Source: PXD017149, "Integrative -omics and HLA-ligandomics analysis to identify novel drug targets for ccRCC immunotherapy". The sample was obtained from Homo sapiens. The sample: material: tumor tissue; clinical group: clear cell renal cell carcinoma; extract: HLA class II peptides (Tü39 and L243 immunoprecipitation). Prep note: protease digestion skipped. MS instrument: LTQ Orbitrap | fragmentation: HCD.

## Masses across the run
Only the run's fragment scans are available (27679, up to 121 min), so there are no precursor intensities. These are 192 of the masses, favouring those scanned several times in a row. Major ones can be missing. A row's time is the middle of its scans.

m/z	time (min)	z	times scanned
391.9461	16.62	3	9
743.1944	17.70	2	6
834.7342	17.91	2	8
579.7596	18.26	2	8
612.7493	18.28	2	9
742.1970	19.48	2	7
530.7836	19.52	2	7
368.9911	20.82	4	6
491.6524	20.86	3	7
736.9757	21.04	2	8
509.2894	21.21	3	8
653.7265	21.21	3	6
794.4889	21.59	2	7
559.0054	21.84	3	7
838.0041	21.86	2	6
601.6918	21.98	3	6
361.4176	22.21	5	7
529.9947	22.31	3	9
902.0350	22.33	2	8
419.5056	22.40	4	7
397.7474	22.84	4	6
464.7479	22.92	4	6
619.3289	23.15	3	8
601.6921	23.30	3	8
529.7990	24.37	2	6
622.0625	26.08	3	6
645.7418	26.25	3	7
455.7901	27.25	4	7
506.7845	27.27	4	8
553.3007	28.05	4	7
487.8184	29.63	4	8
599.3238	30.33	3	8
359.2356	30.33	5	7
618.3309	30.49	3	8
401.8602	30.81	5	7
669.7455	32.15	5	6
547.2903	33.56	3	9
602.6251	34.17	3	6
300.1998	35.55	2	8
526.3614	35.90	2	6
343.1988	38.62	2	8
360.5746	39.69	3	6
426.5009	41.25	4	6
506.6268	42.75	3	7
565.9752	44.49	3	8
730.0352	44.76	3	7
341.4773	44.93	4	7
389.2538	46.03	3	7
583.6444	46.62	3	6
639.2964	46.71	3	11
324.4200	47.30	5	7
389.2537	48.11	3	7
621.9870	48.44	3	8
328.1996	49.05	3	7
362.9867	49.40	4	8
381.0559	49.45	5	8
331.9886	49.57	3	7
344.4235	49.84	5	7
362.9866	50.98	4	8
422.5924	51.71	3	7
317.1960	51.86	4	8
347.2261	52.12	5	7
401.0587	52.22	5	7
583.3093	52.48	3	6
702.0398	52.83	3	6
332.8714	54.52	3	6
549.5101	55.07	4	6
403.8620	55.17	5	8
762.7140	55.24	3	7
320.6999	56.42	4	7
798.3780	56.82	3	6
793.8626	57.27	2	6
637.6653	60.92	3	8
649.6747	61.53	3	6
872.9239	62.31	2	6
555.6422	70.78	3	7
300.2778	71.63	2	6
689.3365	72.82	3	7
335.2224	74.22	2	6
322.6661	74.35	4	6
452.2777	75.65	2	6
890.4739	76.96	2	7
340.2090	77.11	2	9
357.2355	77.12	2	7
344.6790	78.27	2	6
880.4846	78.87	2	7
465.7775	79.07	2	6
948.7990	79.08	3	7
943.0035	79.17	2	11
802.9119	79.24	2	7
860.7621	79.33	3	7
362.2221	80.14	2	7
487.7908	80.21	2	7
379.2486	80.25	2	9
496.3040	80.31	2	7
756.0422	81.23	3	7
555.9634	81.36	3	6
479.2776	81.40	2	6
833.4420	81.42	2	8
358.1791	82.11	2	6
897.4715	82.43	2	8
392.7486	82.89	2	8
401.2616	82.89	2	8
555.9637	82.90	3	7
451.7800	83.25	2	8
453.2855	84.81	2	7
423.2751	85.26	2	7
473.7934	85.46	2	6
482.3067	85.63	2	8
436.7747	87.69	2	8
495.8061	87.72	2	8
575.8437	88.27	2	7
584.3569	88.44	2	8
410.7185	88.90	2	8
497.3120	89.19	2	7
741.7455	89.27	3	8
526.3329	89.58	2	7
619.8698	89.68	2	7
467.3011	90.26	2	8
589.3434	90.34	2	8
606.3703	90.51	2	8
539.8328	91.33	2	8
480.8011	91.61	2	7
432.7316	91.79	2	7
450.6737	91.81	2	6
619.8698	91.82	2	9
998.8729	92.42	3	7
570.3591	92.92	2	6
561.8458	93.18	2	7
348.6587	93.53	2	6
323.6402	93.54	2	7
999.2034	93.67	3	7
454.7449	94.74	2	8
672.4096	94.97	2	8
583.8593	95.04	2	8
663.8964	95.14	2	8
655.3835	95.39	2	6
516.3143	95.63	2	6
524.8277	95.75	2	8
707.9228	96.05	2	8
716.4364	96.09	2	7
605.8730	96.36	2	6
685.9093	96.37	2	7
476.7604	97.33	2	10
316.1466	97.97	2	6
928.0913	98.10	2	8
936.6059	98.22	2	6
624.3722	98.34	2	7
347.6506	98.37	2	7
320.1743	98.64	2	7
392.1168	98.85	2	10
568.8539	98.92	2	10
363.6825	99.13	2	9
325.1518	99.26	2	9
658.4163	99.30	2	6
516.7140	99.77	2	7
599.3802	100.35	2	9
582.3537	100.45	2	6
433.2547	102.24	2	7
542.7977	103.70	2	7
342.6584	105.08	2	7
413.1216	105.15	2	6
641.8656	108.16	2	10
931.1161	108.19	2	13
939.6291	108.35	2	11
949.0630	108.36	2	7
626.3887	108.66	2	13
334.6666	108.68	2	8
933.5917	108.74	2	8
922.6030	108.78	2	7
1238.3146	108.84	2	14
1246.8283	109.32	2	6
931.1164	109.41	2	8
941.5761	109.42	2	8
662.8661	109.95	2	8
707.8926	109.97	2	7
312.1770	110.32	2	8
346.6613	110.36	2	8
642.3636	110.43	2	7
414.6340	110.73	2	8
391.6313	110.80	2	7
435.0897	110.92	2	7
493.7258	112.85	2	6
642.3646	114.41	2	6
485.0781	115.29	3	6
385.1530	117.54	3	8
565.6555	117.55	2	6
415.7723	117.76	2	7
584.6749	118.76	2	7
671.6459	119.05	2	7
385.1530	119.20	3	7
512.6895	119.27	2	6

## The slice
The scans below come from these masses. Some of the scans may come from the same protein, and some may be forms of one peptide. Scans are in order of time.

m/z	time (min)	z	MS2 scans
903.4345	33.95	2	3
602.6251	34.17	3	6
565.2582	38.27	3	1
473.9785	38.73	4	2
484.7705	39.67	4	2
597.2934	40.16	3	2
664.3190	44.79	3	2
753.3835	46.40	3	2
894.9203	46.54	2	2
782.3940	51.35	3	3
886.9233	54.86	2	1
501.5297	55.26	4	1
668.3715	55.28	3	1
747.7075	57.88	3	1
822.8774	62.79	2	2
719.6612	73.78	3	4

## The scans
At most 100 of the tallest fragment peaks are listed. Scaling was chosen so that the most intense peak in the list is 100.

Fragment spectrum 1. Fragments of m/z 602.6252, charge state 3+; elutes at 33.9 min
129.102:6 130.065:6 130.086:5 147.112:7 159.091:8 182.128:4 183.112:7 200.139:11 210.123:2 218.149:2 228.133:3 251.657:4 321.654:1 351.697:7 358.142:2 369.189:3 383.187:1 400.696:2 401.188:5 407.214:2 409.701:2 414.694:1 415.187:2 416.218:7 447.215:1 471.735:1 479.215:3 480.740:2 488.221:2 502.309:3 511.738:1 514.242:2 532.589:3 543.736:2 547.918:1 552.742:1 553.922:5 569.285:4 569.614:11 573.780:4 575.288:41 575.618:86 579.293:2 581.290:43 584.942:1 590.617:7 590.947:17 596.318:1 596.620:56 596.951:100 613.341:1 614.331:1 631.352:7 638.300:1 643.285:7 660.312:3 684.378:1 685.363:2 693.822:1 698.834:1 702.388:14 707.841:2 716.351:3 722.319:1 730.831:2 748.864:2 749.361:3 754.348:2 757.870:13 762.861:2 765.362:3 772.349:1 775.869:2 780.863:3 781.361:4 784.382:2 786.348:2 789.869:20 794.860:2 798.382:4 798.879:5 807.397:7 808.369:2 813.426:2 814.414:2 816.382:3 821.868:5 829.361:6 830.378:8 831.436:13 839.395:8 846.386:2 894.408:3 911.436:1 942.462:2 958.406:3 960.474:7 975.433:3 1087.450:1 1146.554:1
Possible identities:
  QVM[Oxidation]REWEEAERQAK (firm, 99%)
From: Amyloid-beta precursor protein (APP, P05067)
Fragment assignments:
- parent-NH3^3, 596.951
- parent-H2O^3, 596.620
- parent-CH4SO^3, 581.290
- y12^2, 789.869
- y6, 702.388
- y7, 831.436
- y12-CH4SO^2, 757.870
- a2, 200.139
- y13^2, 839.395
- b13^2, 830.378
- imm W, 159.091
- y7^2, 416.218
- y1, 147.112
- b5-NH3, 643.285
- y5, 631.352
- y6^2, 351.697
- y8, 960.474
- y1-H2O, 129.102
- b6-NH3, 829.361
- y1-NH3, 130.086
- b13-NH3^2, 821.868
- y12-NH3^2, 781.361
- y9^2, 573.780
- y4^2, 251.657
- b7-NH3, 958.406
- y4, 502.309
- b7-H2O^2, 479.215
- y12-H2O^2, 780.863
- b5, 660.312
- y11^2, 716.351
- b2, 228.133
- b7, 975.433
- b12-NH3^2, 786.348
- y7-H2O, 813.426
- y8^2, 480.740
- b12^2, 794.860
- b3-NH3, 358.142
- b6, 846.386
- b8-H2O^2, 543.736
- y2, 218.149
- b6-NH3^2, 415.187
- b7^2, 488.221
- y7-H2O^2, 407.214
- y6-NH3, 685.363
- b2-H2O, 210.123
- y11-NH3^2, 707.841
- y8-H2O, 942.462
- b4-NH3, 514.242
- b11^2, 730.831
- b11-NH3^2, 722.319
- y10^2, 638.300
- y6-H2O, 684.378
- b7-CH4SO, 911.436
- b5-H2O^2, 321.654
- b8-NH3, 1087.450
- y5-H2O, 613.341
- b5-CH4SO, 596.318
- b6-H2O^2, 414.694
- b8^2, 552.742
- y8-H2O^2, 471.735
- y9, 1146.554

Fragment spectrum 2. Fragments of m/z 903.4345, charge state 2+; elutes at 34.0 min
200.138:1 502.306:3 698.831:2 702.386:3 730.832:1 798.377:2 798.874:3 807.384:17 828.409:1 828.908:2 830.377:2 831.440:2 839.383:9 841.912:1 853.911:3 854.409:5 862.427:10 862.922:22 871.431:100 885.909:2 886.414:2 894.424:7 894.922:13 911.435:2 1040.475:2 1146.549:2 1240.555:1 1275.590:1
Same neutral mass as scan 1, in a different charge state and at about the same time. Recurring here: that scan's b11^2, b13^2, y4, y6 and y9.
Possible identities:
  QVM[Oxidation]REWEEAERQAK (firm, 99%)
From: Amyloid-beta precursor protein (APP, P05067)
Fragment assignments:
- parent-CH4SO^2, 871.431
- parent-NH3^2, 894.922
- parent-H2O^2, 894.424
- y6, 702.386
- y4, 502.306
- y9, 1146.549
- b7-CH4SO, 911.435
- b13^2, 830.377
- b8-CH4SO, 1040.475
- b10-CH4SO, 1240.555
- a2, 200.138
- y10, 1275.590
- b11^2, 730.832

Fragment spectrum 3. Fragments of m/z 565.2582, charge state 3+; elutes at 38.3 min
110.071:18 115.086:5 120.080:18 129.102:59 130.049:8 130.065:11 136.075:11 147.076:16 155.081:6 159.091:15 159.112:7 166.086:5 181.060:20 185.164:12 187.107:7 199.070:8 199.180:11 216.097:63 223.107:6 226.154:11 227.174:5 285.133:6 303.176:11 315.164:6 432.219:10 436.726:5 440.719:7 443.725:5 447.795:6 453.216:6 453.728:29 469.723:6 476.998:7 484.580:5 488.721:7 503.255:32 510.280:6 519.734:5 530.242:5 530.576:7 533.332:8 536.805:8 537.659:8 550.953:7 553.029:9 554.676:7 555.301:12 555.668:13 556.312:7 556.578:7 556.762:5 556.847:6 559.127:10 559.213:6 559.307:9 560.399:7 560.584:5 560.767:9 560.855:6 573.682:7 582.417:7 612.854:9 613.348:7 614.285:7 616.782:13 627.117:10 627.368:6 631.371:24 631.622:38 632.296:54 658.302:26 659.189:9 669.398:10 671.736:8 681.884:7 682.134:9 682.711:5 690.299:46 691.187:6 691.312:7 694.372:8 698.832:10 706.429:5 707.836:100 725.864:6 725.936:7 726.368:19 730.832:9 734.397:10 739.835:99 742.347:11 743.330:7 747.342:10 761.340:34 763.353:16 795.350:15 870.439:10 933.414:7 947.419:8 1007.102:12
Possible identities:
  SQVM[Oxidation]REWEEAERQ (firm, 99%)
From: Amyloid-beta precursor protein (APP, P05067)
Fragment assignments:
- y11-CH4SO^2, 707.836
- y11^2, 739.835
- b2, 216.097
- y5, 632.296
- y10^2, 690.299
- y6, 761.340
- y4, 503.255
- y10-CH4SO^2, 658.302
- y1, 147.076
- y12-NH3^2, 795.350
- imm W, 159.091
- y9^2, 616.782
- y2, 303.176
- b6, 747.342
- y3, 432.219
- y11-H2O^2, 730.832
- y7, 947.419
- y1-NH3, 130.049
- b2-NH3, 199.070
- y5-H2O, 614.285
- y6-H2O, 743.330
- b7, 933.414
- b3, 315.164

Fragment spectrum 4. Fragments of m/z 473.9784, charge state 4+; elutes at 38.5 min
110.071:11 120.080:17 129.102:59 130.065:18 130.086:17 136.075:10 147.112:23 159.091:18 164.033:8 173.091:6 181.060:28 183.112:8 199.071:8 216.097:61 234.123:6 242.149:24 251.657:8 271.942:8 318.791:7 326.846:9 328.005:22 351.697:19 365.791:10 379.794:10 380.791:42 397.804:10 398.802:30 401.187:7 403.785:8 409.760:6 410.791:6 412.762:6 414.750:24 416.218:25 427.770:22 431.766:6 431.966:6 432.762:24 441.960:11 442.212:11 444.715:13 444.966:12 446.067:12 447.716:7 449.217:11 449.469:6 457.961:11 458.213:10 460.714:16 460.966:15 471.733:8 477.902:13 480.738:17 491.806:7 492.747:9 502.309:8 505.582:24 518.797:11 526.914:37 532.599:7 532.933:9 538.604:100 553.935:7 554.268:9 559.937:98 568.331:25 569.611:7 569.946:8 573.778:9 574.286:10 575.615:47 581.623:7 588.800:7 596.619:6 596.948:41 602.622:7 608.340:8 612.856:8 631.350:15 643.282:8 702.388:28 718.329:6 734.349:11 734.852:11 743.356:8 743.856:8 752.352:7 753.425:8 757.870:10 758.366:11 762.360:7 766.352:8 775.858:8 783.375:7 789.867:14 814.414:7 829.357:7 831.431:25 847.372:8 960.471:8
Relative to scan 1, this peptide measures about 87.03 Da heavier. Shared peaks include that scan's y6, y6^2, y7, y7^2, y8, y8^2, y9^2 and y12^2.
Possible identities:
  SQVM[Oxidation]REWEEAERQAK (firm, 99%)
From: Amyloid-beta precursor protein (APP, P05067)
Fragment assignments:
- y13^3, 559.937
- b2, 216.097
- y1-H2O, 129.102
- y12^3, 526.914
- y6, 702.388
- y7^2, 416.218
- y7, 831.431
- y1, 147.112
- y6^2, 351.697
- imm W, 159.091
- y1-NH3, 130.086
- y8^2, 480.738
- y5, 631.350
- y12^2, 789.867
- y11^3, 477.902
- y12-CH4SO^2 13C, 758.366
- y12-CH4SO^2, 757.870
- b7-H2O^2, 458.213
- y9^2, 573.778
- y8, 960.471
- b2-NH3, 199.071
- y4^2, 251.657
- y4, 502.309
- y8-H2O^2, 471.733
- y14^3, 602.622

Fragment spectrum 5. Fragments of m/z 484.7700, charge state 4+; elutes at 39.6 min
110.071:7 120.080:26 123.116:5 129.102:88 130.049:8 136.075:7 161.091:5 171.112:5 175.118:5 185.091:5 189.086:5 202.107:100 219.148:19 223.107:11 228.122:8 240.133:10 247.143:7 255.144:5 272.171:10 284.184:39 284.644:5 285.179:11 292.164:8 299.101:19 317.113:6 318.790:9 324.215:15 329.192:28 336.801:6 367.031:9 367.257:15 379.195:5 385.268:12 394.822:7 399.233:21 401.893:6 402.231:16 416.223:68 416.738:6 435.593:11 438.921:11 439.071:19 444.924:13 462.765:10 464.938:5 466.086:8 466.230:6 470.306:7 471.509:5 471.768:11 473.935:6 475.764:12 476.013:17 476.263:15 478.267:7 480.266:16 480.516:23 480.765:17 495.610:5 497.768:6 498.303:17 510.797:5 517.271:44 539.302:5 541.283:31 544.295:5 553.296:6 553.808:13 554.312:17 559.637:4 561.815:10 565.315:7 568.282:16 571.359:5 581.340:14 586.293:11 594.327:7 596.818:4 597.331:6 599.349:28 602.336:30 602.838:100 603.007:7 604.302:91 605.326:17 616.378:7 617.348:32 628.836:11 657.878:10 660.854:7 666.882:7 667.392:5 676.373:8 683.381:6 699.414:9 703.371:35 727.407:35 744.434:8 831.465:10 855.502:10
Possible identities:
  [Acetyl]-SIRVTQKSYKVSTSGPR (firm, 99%)
From: Keratin, type II cytoskeletal 8 (KRT8, P05787) (or a close relative)
Fragment assignments:
- y6, 604.302
- y4, 416.223
- y5, 517.271
- b6, 727.407
- y7, 703.371
- b10^2, 617.348
- y10^2, 541.283
- b5, 599.349
- y3, 329.192
- parent-NH3^4, 480.516
- b3, 399.233
- y11^2, 605.326
- b4, 498.303
- parent-NH3^4 13C, 480.765
- b5-H2O, 581.340
- b11^3, 444.924
- y6-H2O, 586.293
- b8^2, 471.768
- y8, 831.465
- y2, 272.171
- b11-H2O^2, 657.878
- b8-H2O^2, 462.765
- b7, 855.502
- a6, 699.414
- b1, 130.049
- int YK, 292.164
- y16^3, 603.007
- y15^3, 565.315
- int SYKV, 478.267
- imm Y, 136.075
- b11^2, 666.882
- a4, 470.306
- b12^3, 473.935
- y9^2, 497.768
- b9^2, 553.296
- int ST-CO, 161.091
- int KSY, 379.195
- int ST, 189.086
- b9-H2O^2, 544.295
- y1, 175.118
- y2-NH3, 255.144
- y11-NH3^2, 596.818

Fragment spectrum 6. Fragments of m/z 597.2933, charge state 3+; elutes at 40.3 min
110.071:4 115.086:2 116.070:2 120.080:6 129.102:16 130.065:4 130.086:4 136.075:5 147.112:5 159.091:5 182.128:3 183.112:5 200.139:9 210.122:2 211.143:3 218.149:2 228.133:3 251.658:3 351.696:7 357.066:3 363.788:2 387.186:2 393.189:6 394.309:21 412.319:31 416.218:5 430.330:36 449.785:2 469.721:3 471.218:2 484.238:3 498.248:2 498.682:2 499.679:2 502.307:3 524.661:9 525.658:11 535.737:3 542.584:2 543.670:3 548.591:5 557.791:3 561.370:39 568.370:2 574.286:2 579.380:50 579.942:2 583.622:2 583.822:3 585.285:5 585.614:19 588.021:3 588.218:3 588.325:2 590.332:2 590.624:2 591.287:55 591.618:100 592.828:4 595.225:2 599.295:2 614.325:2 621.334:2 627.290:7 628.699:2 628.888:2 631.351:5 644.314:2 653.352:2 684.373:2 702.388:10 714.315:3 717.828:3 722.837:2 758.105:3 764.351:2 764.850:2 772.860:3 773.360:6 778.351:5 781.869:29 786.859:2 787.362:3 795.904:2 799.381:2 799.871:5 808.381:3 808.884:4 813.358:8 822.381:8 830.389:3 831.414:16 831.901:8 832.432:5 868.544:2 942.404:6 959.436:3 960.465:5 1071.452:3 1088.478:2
Compared with scan 1, the neutral mass is about 16.00 Da lighter. The peaks in common include scan 1's y2, y4, y4^2, y5, y6, y6^2, y7^2 and y8. Shifted by that mass, divided by the ion's charge: that scan's b5 to 644.314, b6 to 830.389, b7 to 959.436, b11^2 to 722.837, b12^2 to 786.859.
Possible identities:
  QVMREWEEAERQAK (firm, 99%)
From: Amyloid-beta precursor protein (APP, P05067)
Fragment assignments:
- parent-NH3^3, 591.618
- parent-H2O^3, 591.287
- y12^2, 781.869
- y1-H2O, 129.102
- y6, 702.388
- a2, 200.139
- b13^2, 822.381
- b5-NH3, 627.290
- y6^2, 351.696
- y12-NH3^2, 773.360
- b7-NH3, 942.404
- y1, 147.112
- b12-NH3^2, 778.351
- y8, 960.465
- imm W, 159.091
- y5, 631.351
- y7^2, 416.218
- y1-NH3, 130.086
- b7, 959.436
- y4, 502.307
- y4^2, 251.658
- y12-H2O^2, 772.860
- b12^2 13C, 787.362
- b8-H2O^2, 535.737
- b8-NH3, 1071.452
- b2, 228.133
- b11-NH3^2, 714.315
- b6, 830.389
- b7-H2O^2, 471.218
- b8, 1088.478
- b11^2, 722.837
- b5, 644.314
- y5-NH3, 614.325
- b12^2, 786.859
- y2, 218.149
- b4-NH3, 498.248
- b2-H2O, 210.122
- y6-H2O, 684.373

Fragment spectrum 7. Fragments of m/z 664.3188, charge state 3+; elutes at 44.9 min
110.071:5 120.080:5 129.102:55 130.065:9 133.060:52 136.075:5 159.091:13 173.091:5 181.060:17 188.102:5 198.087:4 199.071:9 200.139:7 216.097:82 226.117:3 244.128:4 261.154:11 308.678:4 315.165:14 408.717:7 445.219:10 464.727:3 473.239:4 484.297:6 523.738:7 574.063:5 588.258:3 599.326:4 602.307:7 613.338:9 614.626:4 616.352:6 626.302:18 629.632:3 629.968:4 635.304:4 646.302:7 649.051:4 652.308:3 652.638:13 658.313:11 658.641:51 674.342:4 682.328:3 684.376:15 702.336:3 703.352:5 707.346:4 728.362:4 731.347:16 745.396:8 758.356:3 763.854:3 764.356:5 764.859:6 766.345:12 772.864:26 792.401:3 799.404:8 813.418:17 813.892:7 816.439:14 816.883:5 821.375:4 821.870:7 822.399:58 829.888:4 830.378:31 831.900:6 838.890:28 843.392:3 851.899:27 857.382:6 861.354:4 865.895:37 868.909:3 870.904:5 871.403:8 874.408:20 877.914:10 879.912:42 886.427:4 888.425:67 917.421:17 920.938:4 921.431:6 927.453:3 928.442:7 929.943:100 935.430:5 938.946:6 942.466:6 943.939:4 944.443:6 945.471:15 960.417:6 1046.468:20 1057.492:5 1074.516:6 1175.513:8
Against scan 4, this peptide measures about 98.05 Da heavier. Shared peaks include scan 4's b2. Moved by the same mass, divided by the ion's charge: scan 4's y12^2 to 838.890 (y13^2 here), y14^3 to 635.304 (y15^3 here).
Possible identities:
  SQVMREWEEAERQAKN (firm, 99%)
From: Amyloid-beta precursor protein (APP, P05067)
Fragment assignments:
- b15^2, 929.943
- b2, 216.097
- y14^2, 888.425
- y1, 133.060
- parent-NH3^3, 658.641
- y14-NH3^2, 879.912
- b14^2, 865.895
- b13^2, 830.378
- y13^2, 838.890
- b8, 1046.468
- b7, 917.421
- b6, 731.347
- y8, 945.471
- b3, 315.165
- imm W, 159.091
- b12^2, 766.345
- parent-H2O^3, 658.313
- y2, 261.154
- b2-NH3, 199.071
- b9, 1175.513
- y6, 745.396
- y7-NH3, 799.404
- int AK, 200.139
- y7^2, 408.717
- b5, 602.307
- y8-NH3, 928.442
- b13-NH3^2, 821.870
- b8^2, 523.738
- b15-NH3^2, 921.431
- y15-NH3^2 13C, 944.443
- y12-NH3^2, 764.859
- y5, 616.352
- b14-NH3^2, 857.382
- y9, 1074.516
- int RQAK, 484.297
- a2, 188.102
- y9-NH3, 1057.492
- a6, 703.352
- y8^2, 473.239
- y6-NH3, 728.362
- y2-NH3, 244.128
- y13-H2O^2, 829.888
- b2-H2O, 198.087
- b13-H2O^2, 821.375
- y15-NH3^2, 943.939
- y5^2, 308.678
- y5-NH3, 599.326
- y15^3, 635.304
- b15-H2O^2, 920.938
- y8-H2O, 927.453
- b9^2, 588.258
- y8-NH3^2, 464.727

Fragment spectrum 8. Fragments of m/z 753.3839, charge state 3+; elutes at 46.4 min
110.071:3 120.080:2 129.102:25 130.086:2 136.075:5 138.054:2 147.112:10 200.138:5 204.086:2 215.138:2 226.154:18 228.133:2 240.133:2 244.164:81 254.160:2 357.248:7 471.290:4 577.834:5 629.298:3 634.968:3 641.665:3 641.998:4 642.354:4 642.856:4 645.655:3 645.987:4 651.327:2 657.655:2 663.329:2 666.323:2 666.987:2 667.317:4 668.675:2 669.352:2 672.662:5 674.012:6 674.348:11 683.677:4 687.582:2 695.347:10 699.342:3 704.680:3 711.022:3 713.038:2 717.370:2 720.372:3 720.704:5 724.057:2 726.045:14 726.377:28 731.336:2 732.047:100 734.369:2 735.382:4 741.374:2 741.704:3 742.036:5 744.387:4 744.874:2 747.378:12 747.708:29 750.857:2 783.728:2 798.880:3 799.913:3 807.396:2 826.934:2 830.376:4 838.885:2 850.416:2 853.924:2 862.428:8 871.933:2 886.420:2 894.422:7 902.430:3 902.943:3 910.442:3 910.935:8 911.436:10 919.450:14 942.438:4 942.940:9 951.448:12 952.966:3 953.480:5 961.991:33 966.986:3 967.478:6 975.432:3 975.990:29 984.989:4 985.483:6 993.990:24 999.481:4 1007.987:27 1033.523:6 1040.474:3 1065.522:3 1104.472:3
Against scan 1, this peptide measures about 452.28 Da heavier. Shared peaks include scan 1's b2, b7, b13^2 and y1. Shifted by that mass, divided by the ion's charge: that scan's y6^2 to 577.834 (y10^2 here), y7^2 to 642.354 (y11^2 here), y9^2 to 799.913 (y13^2 here).
Possible identities:
  QVM[Oxidation]REWEEAERQAKNLPK (firm, 99%)
From: Amyloid-beta precursor protein (APP, P05067)
Fragment assignments:
- parent-CH4SO^3, 732.047
- y2, 244.164
- parent-NH3^3, 747.708
- b16^2, 1007.987
- y1-H2O, 129.102
- y2-H2O, 226.154
- parent-H2O^3, 747.378
- b15^2, 951.448
- b7-CH4SO, 911.436
- y1, 147.112
- b15-NH3^2, 942.940
- b14^2, 894.422
- y3, 357.248
- y10^2, 577.834
- a2, 200.138
- y4, 471.290
- y11^2 13C, 642.856
- b13^2, 830.376
- y11^2, 642.354
- b16-NH3^2, 999.481
- b15-H2O^2, 942.438
- y13^2, 799.913
- b7, 975.432
- b8-CH4SO, 1040.474
- b8, 1104.472
- b2, 228.133
- y1-NH3, 130.086

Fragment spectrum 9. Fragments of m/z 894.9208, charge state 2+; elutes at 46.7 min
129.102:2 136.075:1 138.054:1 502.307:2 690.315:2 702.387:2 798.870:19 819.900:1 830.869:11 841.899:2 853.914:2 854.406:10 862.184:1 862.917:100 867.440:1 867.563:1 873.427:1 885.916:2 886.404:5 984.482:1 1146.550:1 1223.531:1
Relative to scan 1, this peptide measures about 17.03 Da lighter. Shared peaks include that scan's y4, y6 and y9.
Possible identities:
  [Gln->pyro-Glu]-QVM[Oxidation]REWEEAERQAK (tentative, 60%)
From: Amyloid-beta precursor protein (APP, P05067), if the peptide is right
Fragment assignments:
- parent-CH4SO^2, 862.917
- parent-NH3^2, 886.404
- parent-H2O^2, 885.916
- y6, 702.387
- y4, 502.307
- y1-H2O, 129.102
- y9, 1146.550
- b10-CH4SO, 1223.531

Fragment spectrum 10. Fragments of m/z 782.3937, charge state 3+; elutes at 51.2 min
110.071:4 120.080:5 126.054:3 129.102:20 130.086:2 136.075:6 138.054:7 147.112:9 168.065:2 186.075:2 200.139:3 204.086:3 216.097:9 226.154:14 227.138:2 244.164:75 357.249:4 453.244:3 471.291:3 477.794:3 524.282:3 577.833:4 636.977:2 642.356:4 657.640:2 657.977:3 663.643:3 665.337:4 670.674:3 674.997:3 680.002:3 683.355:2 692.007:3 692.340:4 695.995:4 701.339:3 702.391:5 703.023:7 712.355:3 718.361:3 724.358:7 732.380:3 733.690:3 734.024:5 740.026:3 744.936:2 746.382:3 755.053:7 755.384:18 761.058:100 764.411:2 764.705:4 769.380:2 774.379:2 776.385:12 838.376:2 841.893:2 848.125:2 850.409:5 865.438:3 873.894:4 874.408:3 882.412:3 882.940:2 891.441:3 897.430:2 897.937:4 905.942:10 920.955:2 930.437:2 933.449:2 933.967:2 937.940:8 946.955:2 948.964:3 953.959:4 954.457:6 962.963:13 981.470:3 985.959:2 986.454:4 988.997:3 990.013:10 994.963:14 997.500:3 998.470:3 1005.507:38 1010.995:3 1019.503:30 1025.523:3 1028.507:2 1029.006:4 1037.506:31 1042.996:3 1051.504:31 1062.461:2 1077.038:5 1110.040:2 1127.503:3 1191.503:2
Compared with scan 8, this peptide measures about 87.03 Da heavier. Recurring here: that scan's y1, y2, y3, y4, y10^2 and y11^2. Shifted by that mass, divided by the ion's charge: scan 8's b7 to 1062.461 (b8 here), b8 to 1191.503 (b9 here), b13^2 to 873.894 (b14^2 here), b14^2 to 937.940 (b15^2 here), b15^2 to 994.963 (b16^2 here).
Possible identities:
  SQVM[Oxidation]REWEEAERQAKNLPK (firm, 99%)
From: Amyloid-beta precursor protein (APP, P05067)
Fragment assignments:
- parent-CH4SO^3, 761.058
- y2, 244.164
- b17^2, 1051.504
- y1-H2O, 129.102
- b16^2, 994.963
- y2-H2O, 226.154
- parent-H2O^3, 776.385
- y1, 147.112
- b2, 216.097
- b15^2, 937.940
- y3, 357.249
- y11^2, 642.356
- y10^2, 577.833
- b16-NH3^2, 986.454
- b14^2, 873.894
- y8^2, 477.794
- y4, 471.291
- b8-CH4SO, 998.470
- b17-NH3^2, 1042.996
- b9-CH4SO, 1127.503
- y1-NH3, 130.086
- b8, 1062.461
- y15-NH3^2, 933.967
- b16-H2O^2, 985.959
- b9, 1191.503
- y2-NH3, 227.138
- b13^2, 838.376

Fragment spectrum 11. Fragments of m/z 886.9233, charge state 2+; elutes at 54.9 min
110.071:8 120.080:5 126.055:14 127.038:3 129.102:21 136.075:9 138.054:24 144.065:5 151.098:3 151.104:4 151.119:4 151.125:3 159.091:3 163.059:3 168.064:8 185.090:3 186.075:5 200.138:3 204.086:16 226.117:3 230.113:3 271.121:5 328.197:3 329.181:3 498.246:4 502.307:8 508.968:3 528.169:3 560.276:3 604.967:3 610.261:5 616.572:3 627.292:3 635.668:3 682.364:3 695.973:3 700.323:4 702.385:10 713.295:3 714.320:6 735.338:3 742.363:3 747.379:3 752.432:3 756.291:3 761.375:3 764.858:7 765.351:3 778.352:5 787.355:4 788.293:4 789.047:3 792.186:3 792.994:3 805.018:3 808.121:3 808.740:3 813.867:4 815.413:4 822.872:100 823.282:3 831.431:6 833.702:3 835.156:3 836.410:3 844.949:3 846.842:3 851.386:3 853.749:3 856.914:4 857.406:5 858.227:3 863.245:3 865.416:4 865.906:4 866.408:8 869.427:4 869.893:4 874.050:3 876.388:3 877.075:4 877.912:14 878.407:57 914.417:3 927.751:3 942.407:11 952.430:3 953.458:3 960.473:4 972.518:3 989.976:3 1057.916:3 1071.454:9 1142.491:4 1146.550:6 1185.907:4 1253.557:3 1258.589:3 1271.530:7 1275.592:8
Compared with scan 6, the neutral mass is about 17.03 Da lighter. The peaks in common include scan 6's y4, y6 and y8. Shifted by that mass, divided by the ion's charge: that scan's b5 to 627.292, b7 to 942.407, b8 to 1071.454, b11^2 to 714.320, b12^2 to 778.352.
Possible identities:
  [Gln->pyro-Glu]-QVMREWEEAERQAK (firm, 99%)
From: Amyloid-beta precursor protein (APP, P05067)
Fragment assignments:
- parent-NH3^2, 878.407
- y1-H2O, 129.102
- parent-H2O^2, 877.912
- b7, 942.407
- y6, 702.385
- b8, 1071.454
- y4, 502.307
- y10, 1275.592
- b10, 1271.530
- b11^2, 714.320
- y9, 1146.550
- y7, 831.431
- b5-NH3, 610.261
- b12^2, 778.352
- b13^2, 813.867
- y8, 960.473
- b9, 1142.491
- b4, 498.246
- y3-NH3, 329.181
- imm W, 159.091
- b5, 627.292
- y2-H2O, 200.138
- y3-H2O, 328.197
- a7, 914.417

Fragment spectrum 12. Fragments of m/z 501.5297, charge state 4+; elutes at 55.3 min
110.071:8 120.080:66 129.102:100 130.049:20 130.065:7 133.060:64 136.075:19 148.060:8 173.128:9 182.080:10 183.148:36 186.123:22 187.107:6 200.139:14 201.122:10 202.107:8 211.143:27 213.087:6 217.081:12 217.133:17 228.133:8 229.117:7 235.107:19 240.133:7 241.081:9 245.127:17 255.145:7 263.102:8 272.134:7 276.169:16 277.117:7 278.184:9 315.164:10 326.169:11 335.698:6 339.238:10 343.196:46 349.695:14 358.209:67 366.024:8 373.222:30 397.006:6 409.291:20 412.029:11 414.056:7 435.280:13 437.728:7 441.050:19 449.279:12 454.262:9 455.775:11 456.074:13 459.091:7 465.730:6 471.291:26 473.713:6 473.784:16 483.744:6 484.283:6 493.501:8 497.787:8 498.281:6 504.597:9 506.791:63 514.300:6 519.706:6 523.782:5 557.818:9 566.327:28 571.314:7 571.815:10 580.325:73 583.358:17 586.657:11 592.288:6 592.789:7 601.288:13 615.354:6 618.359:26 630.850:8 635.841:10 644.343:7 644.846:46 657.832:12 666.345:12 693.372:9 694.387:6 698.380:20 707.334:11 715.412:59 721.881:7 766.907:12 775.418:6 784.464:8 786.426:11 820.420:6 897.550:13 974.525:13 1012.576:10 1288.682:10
Possible identities:
  GKEKKVNIDFEPFKPIN (firm, 99%)
From: Eukaryotic peptide chain release factor subunit 1 (ETF1, P62495)
Fragment assignments:
- b10^2, 580.325
- y6^2, 358.209
- imm F, 120.080
- y1, 133.060
- b9^2, 506.791
- y6, 715.412
- y3, 343.196
- b11^2, 644.846
- int PI-CO, 183.148
- int PFK, 373.222
- int PI, 211.143
- y4, 471.291
- y5, 618.359
- b2, 186.123
- y6-NH3, 698.380
- int DF-CO, 235.107
- int PF-CO, 217.133
- int PFKPI, 583.358
- int PF, 245.127
- int FK, 276.169
- y6-NH3^2, 349.695
- b8, 897.550
- b13^2, 766.907
- b8^2, 449.279
- y3-NH3, 326.169
- b15^3, 586.657
- int KPI, 339.238
- b10-NH3^2, 571.815
- b9, 1012.576
- b3, 315.164
- b11, 1288.682
- b11-H2O^2, 635.841
- y4-NH3, 454.262
- b12^2, 693.372
- int DF, 263.102
- b9-H2O^2, 497.787
- b7, 784.464
- y2-H2O, 228.133
- y2-NH3, 229.117
- b10-H2O^2, 571.314
- int FE, 277.117
- b9-NH3^2, 498.281

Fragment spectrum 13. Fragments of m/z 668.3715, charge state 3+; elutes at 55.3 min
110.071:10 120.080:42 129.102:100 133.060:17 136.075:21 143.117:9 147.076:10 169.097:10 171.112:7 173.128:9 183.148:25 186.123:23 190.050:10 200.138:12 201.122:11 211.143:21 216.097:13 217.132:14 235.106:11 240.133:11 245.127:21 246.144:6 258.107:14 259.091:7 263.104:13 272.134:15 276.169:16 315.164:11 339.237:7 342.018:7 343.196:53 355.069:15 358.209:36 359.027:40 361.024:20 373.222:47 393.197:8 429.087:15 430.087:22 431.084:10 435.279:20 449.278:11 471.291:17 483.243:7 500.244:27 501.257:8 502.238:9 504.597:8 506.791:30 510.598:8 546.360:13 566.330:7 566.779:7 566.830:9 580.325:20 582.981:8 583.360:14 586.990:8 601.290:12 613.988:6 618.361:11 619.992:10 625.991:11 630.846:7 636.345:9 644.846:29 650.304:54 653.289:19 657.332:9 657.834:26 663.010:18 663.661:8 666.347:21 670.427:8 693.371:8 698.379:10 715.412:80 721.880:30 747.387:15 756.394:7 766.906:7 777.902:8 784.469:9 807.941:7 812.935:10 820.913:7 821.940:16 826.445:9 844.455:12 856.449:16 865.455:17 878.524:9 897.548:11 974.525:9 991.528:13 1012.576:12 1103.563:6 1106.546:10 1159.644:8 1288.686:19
Same neutral mass as scan 12, at another charge and at about the same time. Recurring here: scan 12's b12^2, b13^2, y1, y3, y4, y5, y6 and y6^2.
Possible identities:
  GKEKKVNIDFEPFKPIN (firm, 99%)
From: Eukaryotic peptide chain release factor subunit 1 (ETF1, P62495)
Fragment assignments:
- y6, 715.412
- y3, 343.196
- int PFK, 373.222
- imm F, 120.080
- y6^2, 358.209
- b9^2, 506.791
- b11^2, 644.846
- b2, 186.123
- b10^2, 580.325
- b11, 1288.686
- y1, 133.060
- y4, 471.291
- int PFKPI, 583.360
- y8, 991.528
- y7, 844.455
- b9, 1012.576
- b8, 897.548
- y5, 618.361
- b8^2, 449.278
- b3, 315.164
- y6-NH3, 698.379
- b2-NH3, 169.097
- y9, 1106.546
- b7, 784.469
- y7-H2O, 826.445
- b6, 670.427
- b10, 1159.644
- b12^2, 693.371
- b13^2, 766.906
- int KPI, 339.237
- y2, 246.144

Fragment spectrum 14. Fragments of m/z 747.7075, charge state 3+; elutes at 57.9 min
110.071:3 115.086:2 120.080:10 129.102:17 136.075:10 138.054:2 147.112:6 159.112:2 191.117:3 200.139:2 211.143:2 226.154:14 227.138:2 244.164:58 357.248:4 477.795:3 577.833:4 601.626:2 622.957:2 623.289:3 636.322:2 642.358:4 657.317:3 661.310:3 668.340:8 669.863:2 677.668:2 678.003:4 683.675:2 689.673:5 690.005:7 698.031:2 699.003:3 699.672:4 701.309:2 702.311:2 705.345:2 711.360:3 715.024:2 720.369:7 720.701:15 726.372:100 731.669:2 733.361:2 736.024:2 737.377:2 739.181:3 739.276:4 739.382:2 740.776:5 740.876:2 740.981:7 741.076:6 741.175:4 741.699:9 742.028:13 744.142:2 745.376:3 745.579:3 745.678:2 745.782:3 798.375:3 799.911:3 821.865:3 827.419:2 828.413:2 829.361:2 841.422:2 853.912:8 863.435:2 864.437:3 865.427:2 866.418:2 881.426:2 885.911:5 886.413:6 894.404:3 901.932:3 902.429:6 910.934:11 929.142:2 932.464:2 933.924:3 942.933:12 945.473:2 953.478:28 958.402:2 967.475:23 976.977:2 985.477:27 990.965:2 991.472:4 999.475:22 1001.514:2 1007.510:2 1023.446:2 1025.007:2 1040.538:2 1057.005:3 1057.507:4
Relative to scan 8, the neutral mass is about 17.03 Da lighter. Shared peaks include that scan's y1, y2, y3, y10^2, y11^2 and y13^2. Moved by the same mass, divided by the ion's charge: scan 8's b7 to 958.402, b13^2 to 821.865, b14^2 to 885.911, b15^2 to 942.933, b16^2 to 999.475.
Possible identities:
  [Gln->pyro-Glu]-QVM[Oxidation]REWEEAERQAKNLPK (firm, 99%)
From: Amyloid-beta precursor protein (APP, P05067)
Fragment assignments:
- parent-CH4SO^3, 726.372
- y2, 244.164
- b16^2, 999.475
- y1-H2O, 129.102
- y2-H2O, 226.154
- parent-NH3^3, 742.028
- b15^2, 942.933
- parent-H2O^3, 741.699
- b14^2 13C, 886.413
- y1, 147.112
- b14^2, 885.911
- y10^2, 577.833
- y16^3 13C, 678.003
- y11^2, 642.358
- y3, 357.248
- b16-NH3^2 13C, 991.472
- b15-H2O^2, 933.924
- y14^2, 864.437
- b7-CH4SO, 894.404
- y13^2, 799.911
- b13^2, 821.865
- y8^2, 477.795
- b8-CH4SO, 1023.446
- y16^3, 677.668
- b16-NH3^2, 990.965
- b7, 958.402
- b6, 829.361
- y2-NH3, 227.138

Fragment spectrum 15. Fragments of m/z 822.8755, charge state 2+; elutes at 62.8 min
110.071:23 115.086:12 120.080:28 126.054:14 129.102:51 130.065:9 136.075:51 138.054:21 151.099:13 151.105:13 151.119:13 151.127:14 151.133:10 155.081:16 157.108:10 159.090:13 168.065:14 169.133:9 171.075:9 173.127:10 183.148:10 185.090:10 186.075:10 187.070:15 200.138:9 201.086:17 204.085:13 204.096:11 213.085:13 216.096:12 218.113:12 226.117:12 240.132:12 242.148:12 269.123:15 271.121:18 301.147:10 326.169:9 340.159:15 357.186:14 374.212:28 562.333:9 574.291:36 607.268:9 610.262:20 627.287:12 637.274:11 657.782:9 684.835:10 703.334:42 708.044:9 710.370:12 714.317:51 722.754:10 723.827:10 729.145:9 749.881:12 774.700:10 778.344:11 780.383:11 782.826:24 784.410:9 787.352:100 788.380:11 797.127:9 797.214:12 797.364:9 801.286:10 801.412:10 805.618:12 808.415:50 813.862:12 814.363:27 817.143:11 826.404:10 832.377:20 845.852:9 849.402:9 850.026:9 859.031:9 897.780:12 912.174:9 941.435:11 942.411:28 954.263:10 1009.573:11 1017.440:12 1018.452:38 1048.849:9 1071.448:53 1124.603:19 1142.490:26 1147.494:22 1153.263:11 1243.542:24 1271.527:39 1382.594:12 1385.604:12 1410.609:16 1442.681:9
Against scan 11, this peptide measures about 128.10 Da lighter. The peaks in common include that scan's b5, b7, b8, b9, b10, b11^2 and b12^2. Shifted by that mass: scan 11's y4 to 374.212 (y3 here), y6 to 574.291 (y5 here), y7 to 703.334 (y6 here), y8 to 832.377 (y7 here), y9 to 1018.452 (y8 here).
Possible identities:
  [Gln->pyro-Glu]-QVMREWEEAERQA (firm, 99%)
From: Amyloid-beta precursor protein (APP, P05067)
Fragment assignments:
- b8, 1071.448
- b11^2, 714.317
- y6, 703.334
- b10, 1271.527
- y8, 1018.452
- y5, 574.291
- b7, 942.411
- y3, 374.212
- parent-NH3^2, 814.363
- b9, 1142.490
- y9, 1147.494
- y7, 832.377
- b5-NH3, 610.262
- y2-NH3, 201.086
- b11-NH3, 1410.609
- y3-NH3, 357.186
- imm W, 159.090
- y2, 218.113
- parent-H2O^2, 813.862
- b5, 627.287
- b12^2, 778.344

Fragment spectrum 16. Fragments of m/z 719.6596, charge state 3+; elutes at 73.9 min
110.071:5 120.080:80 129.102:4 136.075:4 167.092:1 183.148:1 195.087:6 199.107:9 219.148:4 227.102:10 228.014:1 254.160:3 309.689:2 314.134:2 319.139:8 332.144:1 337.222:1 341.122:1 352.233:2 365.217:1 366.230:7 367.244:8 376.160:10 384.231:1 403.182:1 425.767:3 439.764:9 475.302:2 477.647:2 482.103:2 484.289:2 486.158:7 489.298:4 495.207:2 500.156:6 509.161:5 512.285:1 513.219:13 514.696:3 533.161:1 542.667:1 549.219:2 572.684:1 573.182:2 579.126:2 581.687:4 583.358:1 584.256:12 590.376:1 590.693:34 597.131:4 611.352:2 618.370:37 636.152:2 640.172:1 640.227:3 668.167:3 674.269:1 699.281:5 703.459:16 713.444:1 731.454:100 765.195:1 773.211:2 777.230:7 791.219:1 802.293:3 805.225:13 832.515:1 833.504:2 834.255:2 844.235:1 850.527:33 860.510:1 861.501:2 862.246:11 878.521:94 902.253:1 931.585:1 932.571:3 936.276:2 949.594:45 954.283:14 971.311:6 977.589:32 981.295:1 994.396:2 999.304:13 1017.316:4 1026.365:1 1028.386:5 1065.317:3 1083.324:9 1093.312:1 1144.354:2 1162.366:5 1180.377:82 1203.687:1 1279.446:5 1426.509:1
Possible identities: unidentified

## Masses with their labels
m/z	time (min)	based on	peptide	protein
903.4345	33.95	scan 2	QVM[Oxidation]REWEEAERQAK	APP
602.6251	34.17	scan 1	QVM[Oxidation]REWEEAERQAK	APP
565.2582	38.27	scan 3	SQVM[Oxidation]REWEEAERQ	APP
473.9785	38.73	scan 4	SQVM[Oxidation]REWEEAERQAK	APP
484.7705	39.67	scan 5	[Acetyl]-SIRVTQKSYKVSTSGPR	KRT8 (or a close relative)
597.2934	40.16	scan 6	QVMREWEEAERQAK	APP
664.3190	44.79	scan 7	SQVMREWEEAERQAKN	APP
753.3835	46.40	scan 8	QVM[Oxidation]REWEEAERQAKNLPK	APP
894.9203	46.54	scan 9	[Gln->pyro-Glu]-QVM[Oxidation]REWEEAERQAK (uncertain)	APP, if the peptide is right
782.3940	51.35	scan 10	SQVM[Oxidation]REWEEAERQAKNLPK	APP
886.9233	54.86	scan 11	[Gln->pyro-Glu]-QVMREWEEAERQAK	APP
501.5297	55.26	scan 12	GKEKKVNIDFEPFKPIN	ETF1
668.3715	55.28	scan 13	GKEKKVNIDFEPFKPIN	ETF1
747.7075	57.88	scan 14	[Gln->pyro-Glu]-QVM[Oxidation]REWEEAERQAKNLPK	APP
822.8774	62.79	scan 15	[Gln->pyro-Glu]-QVMREWEEAERQA	APP
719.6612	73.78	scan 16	unknown	-

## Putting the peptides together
- Scans 1, 2, 3, 4, 6, 7, 8, 10, 11, 14 and 15: 7 peptides of Amyloid-beta precursor protein (APP, P05067). These scans cover residues 407-425 of its 770 residues. Scan 9 may belong here too.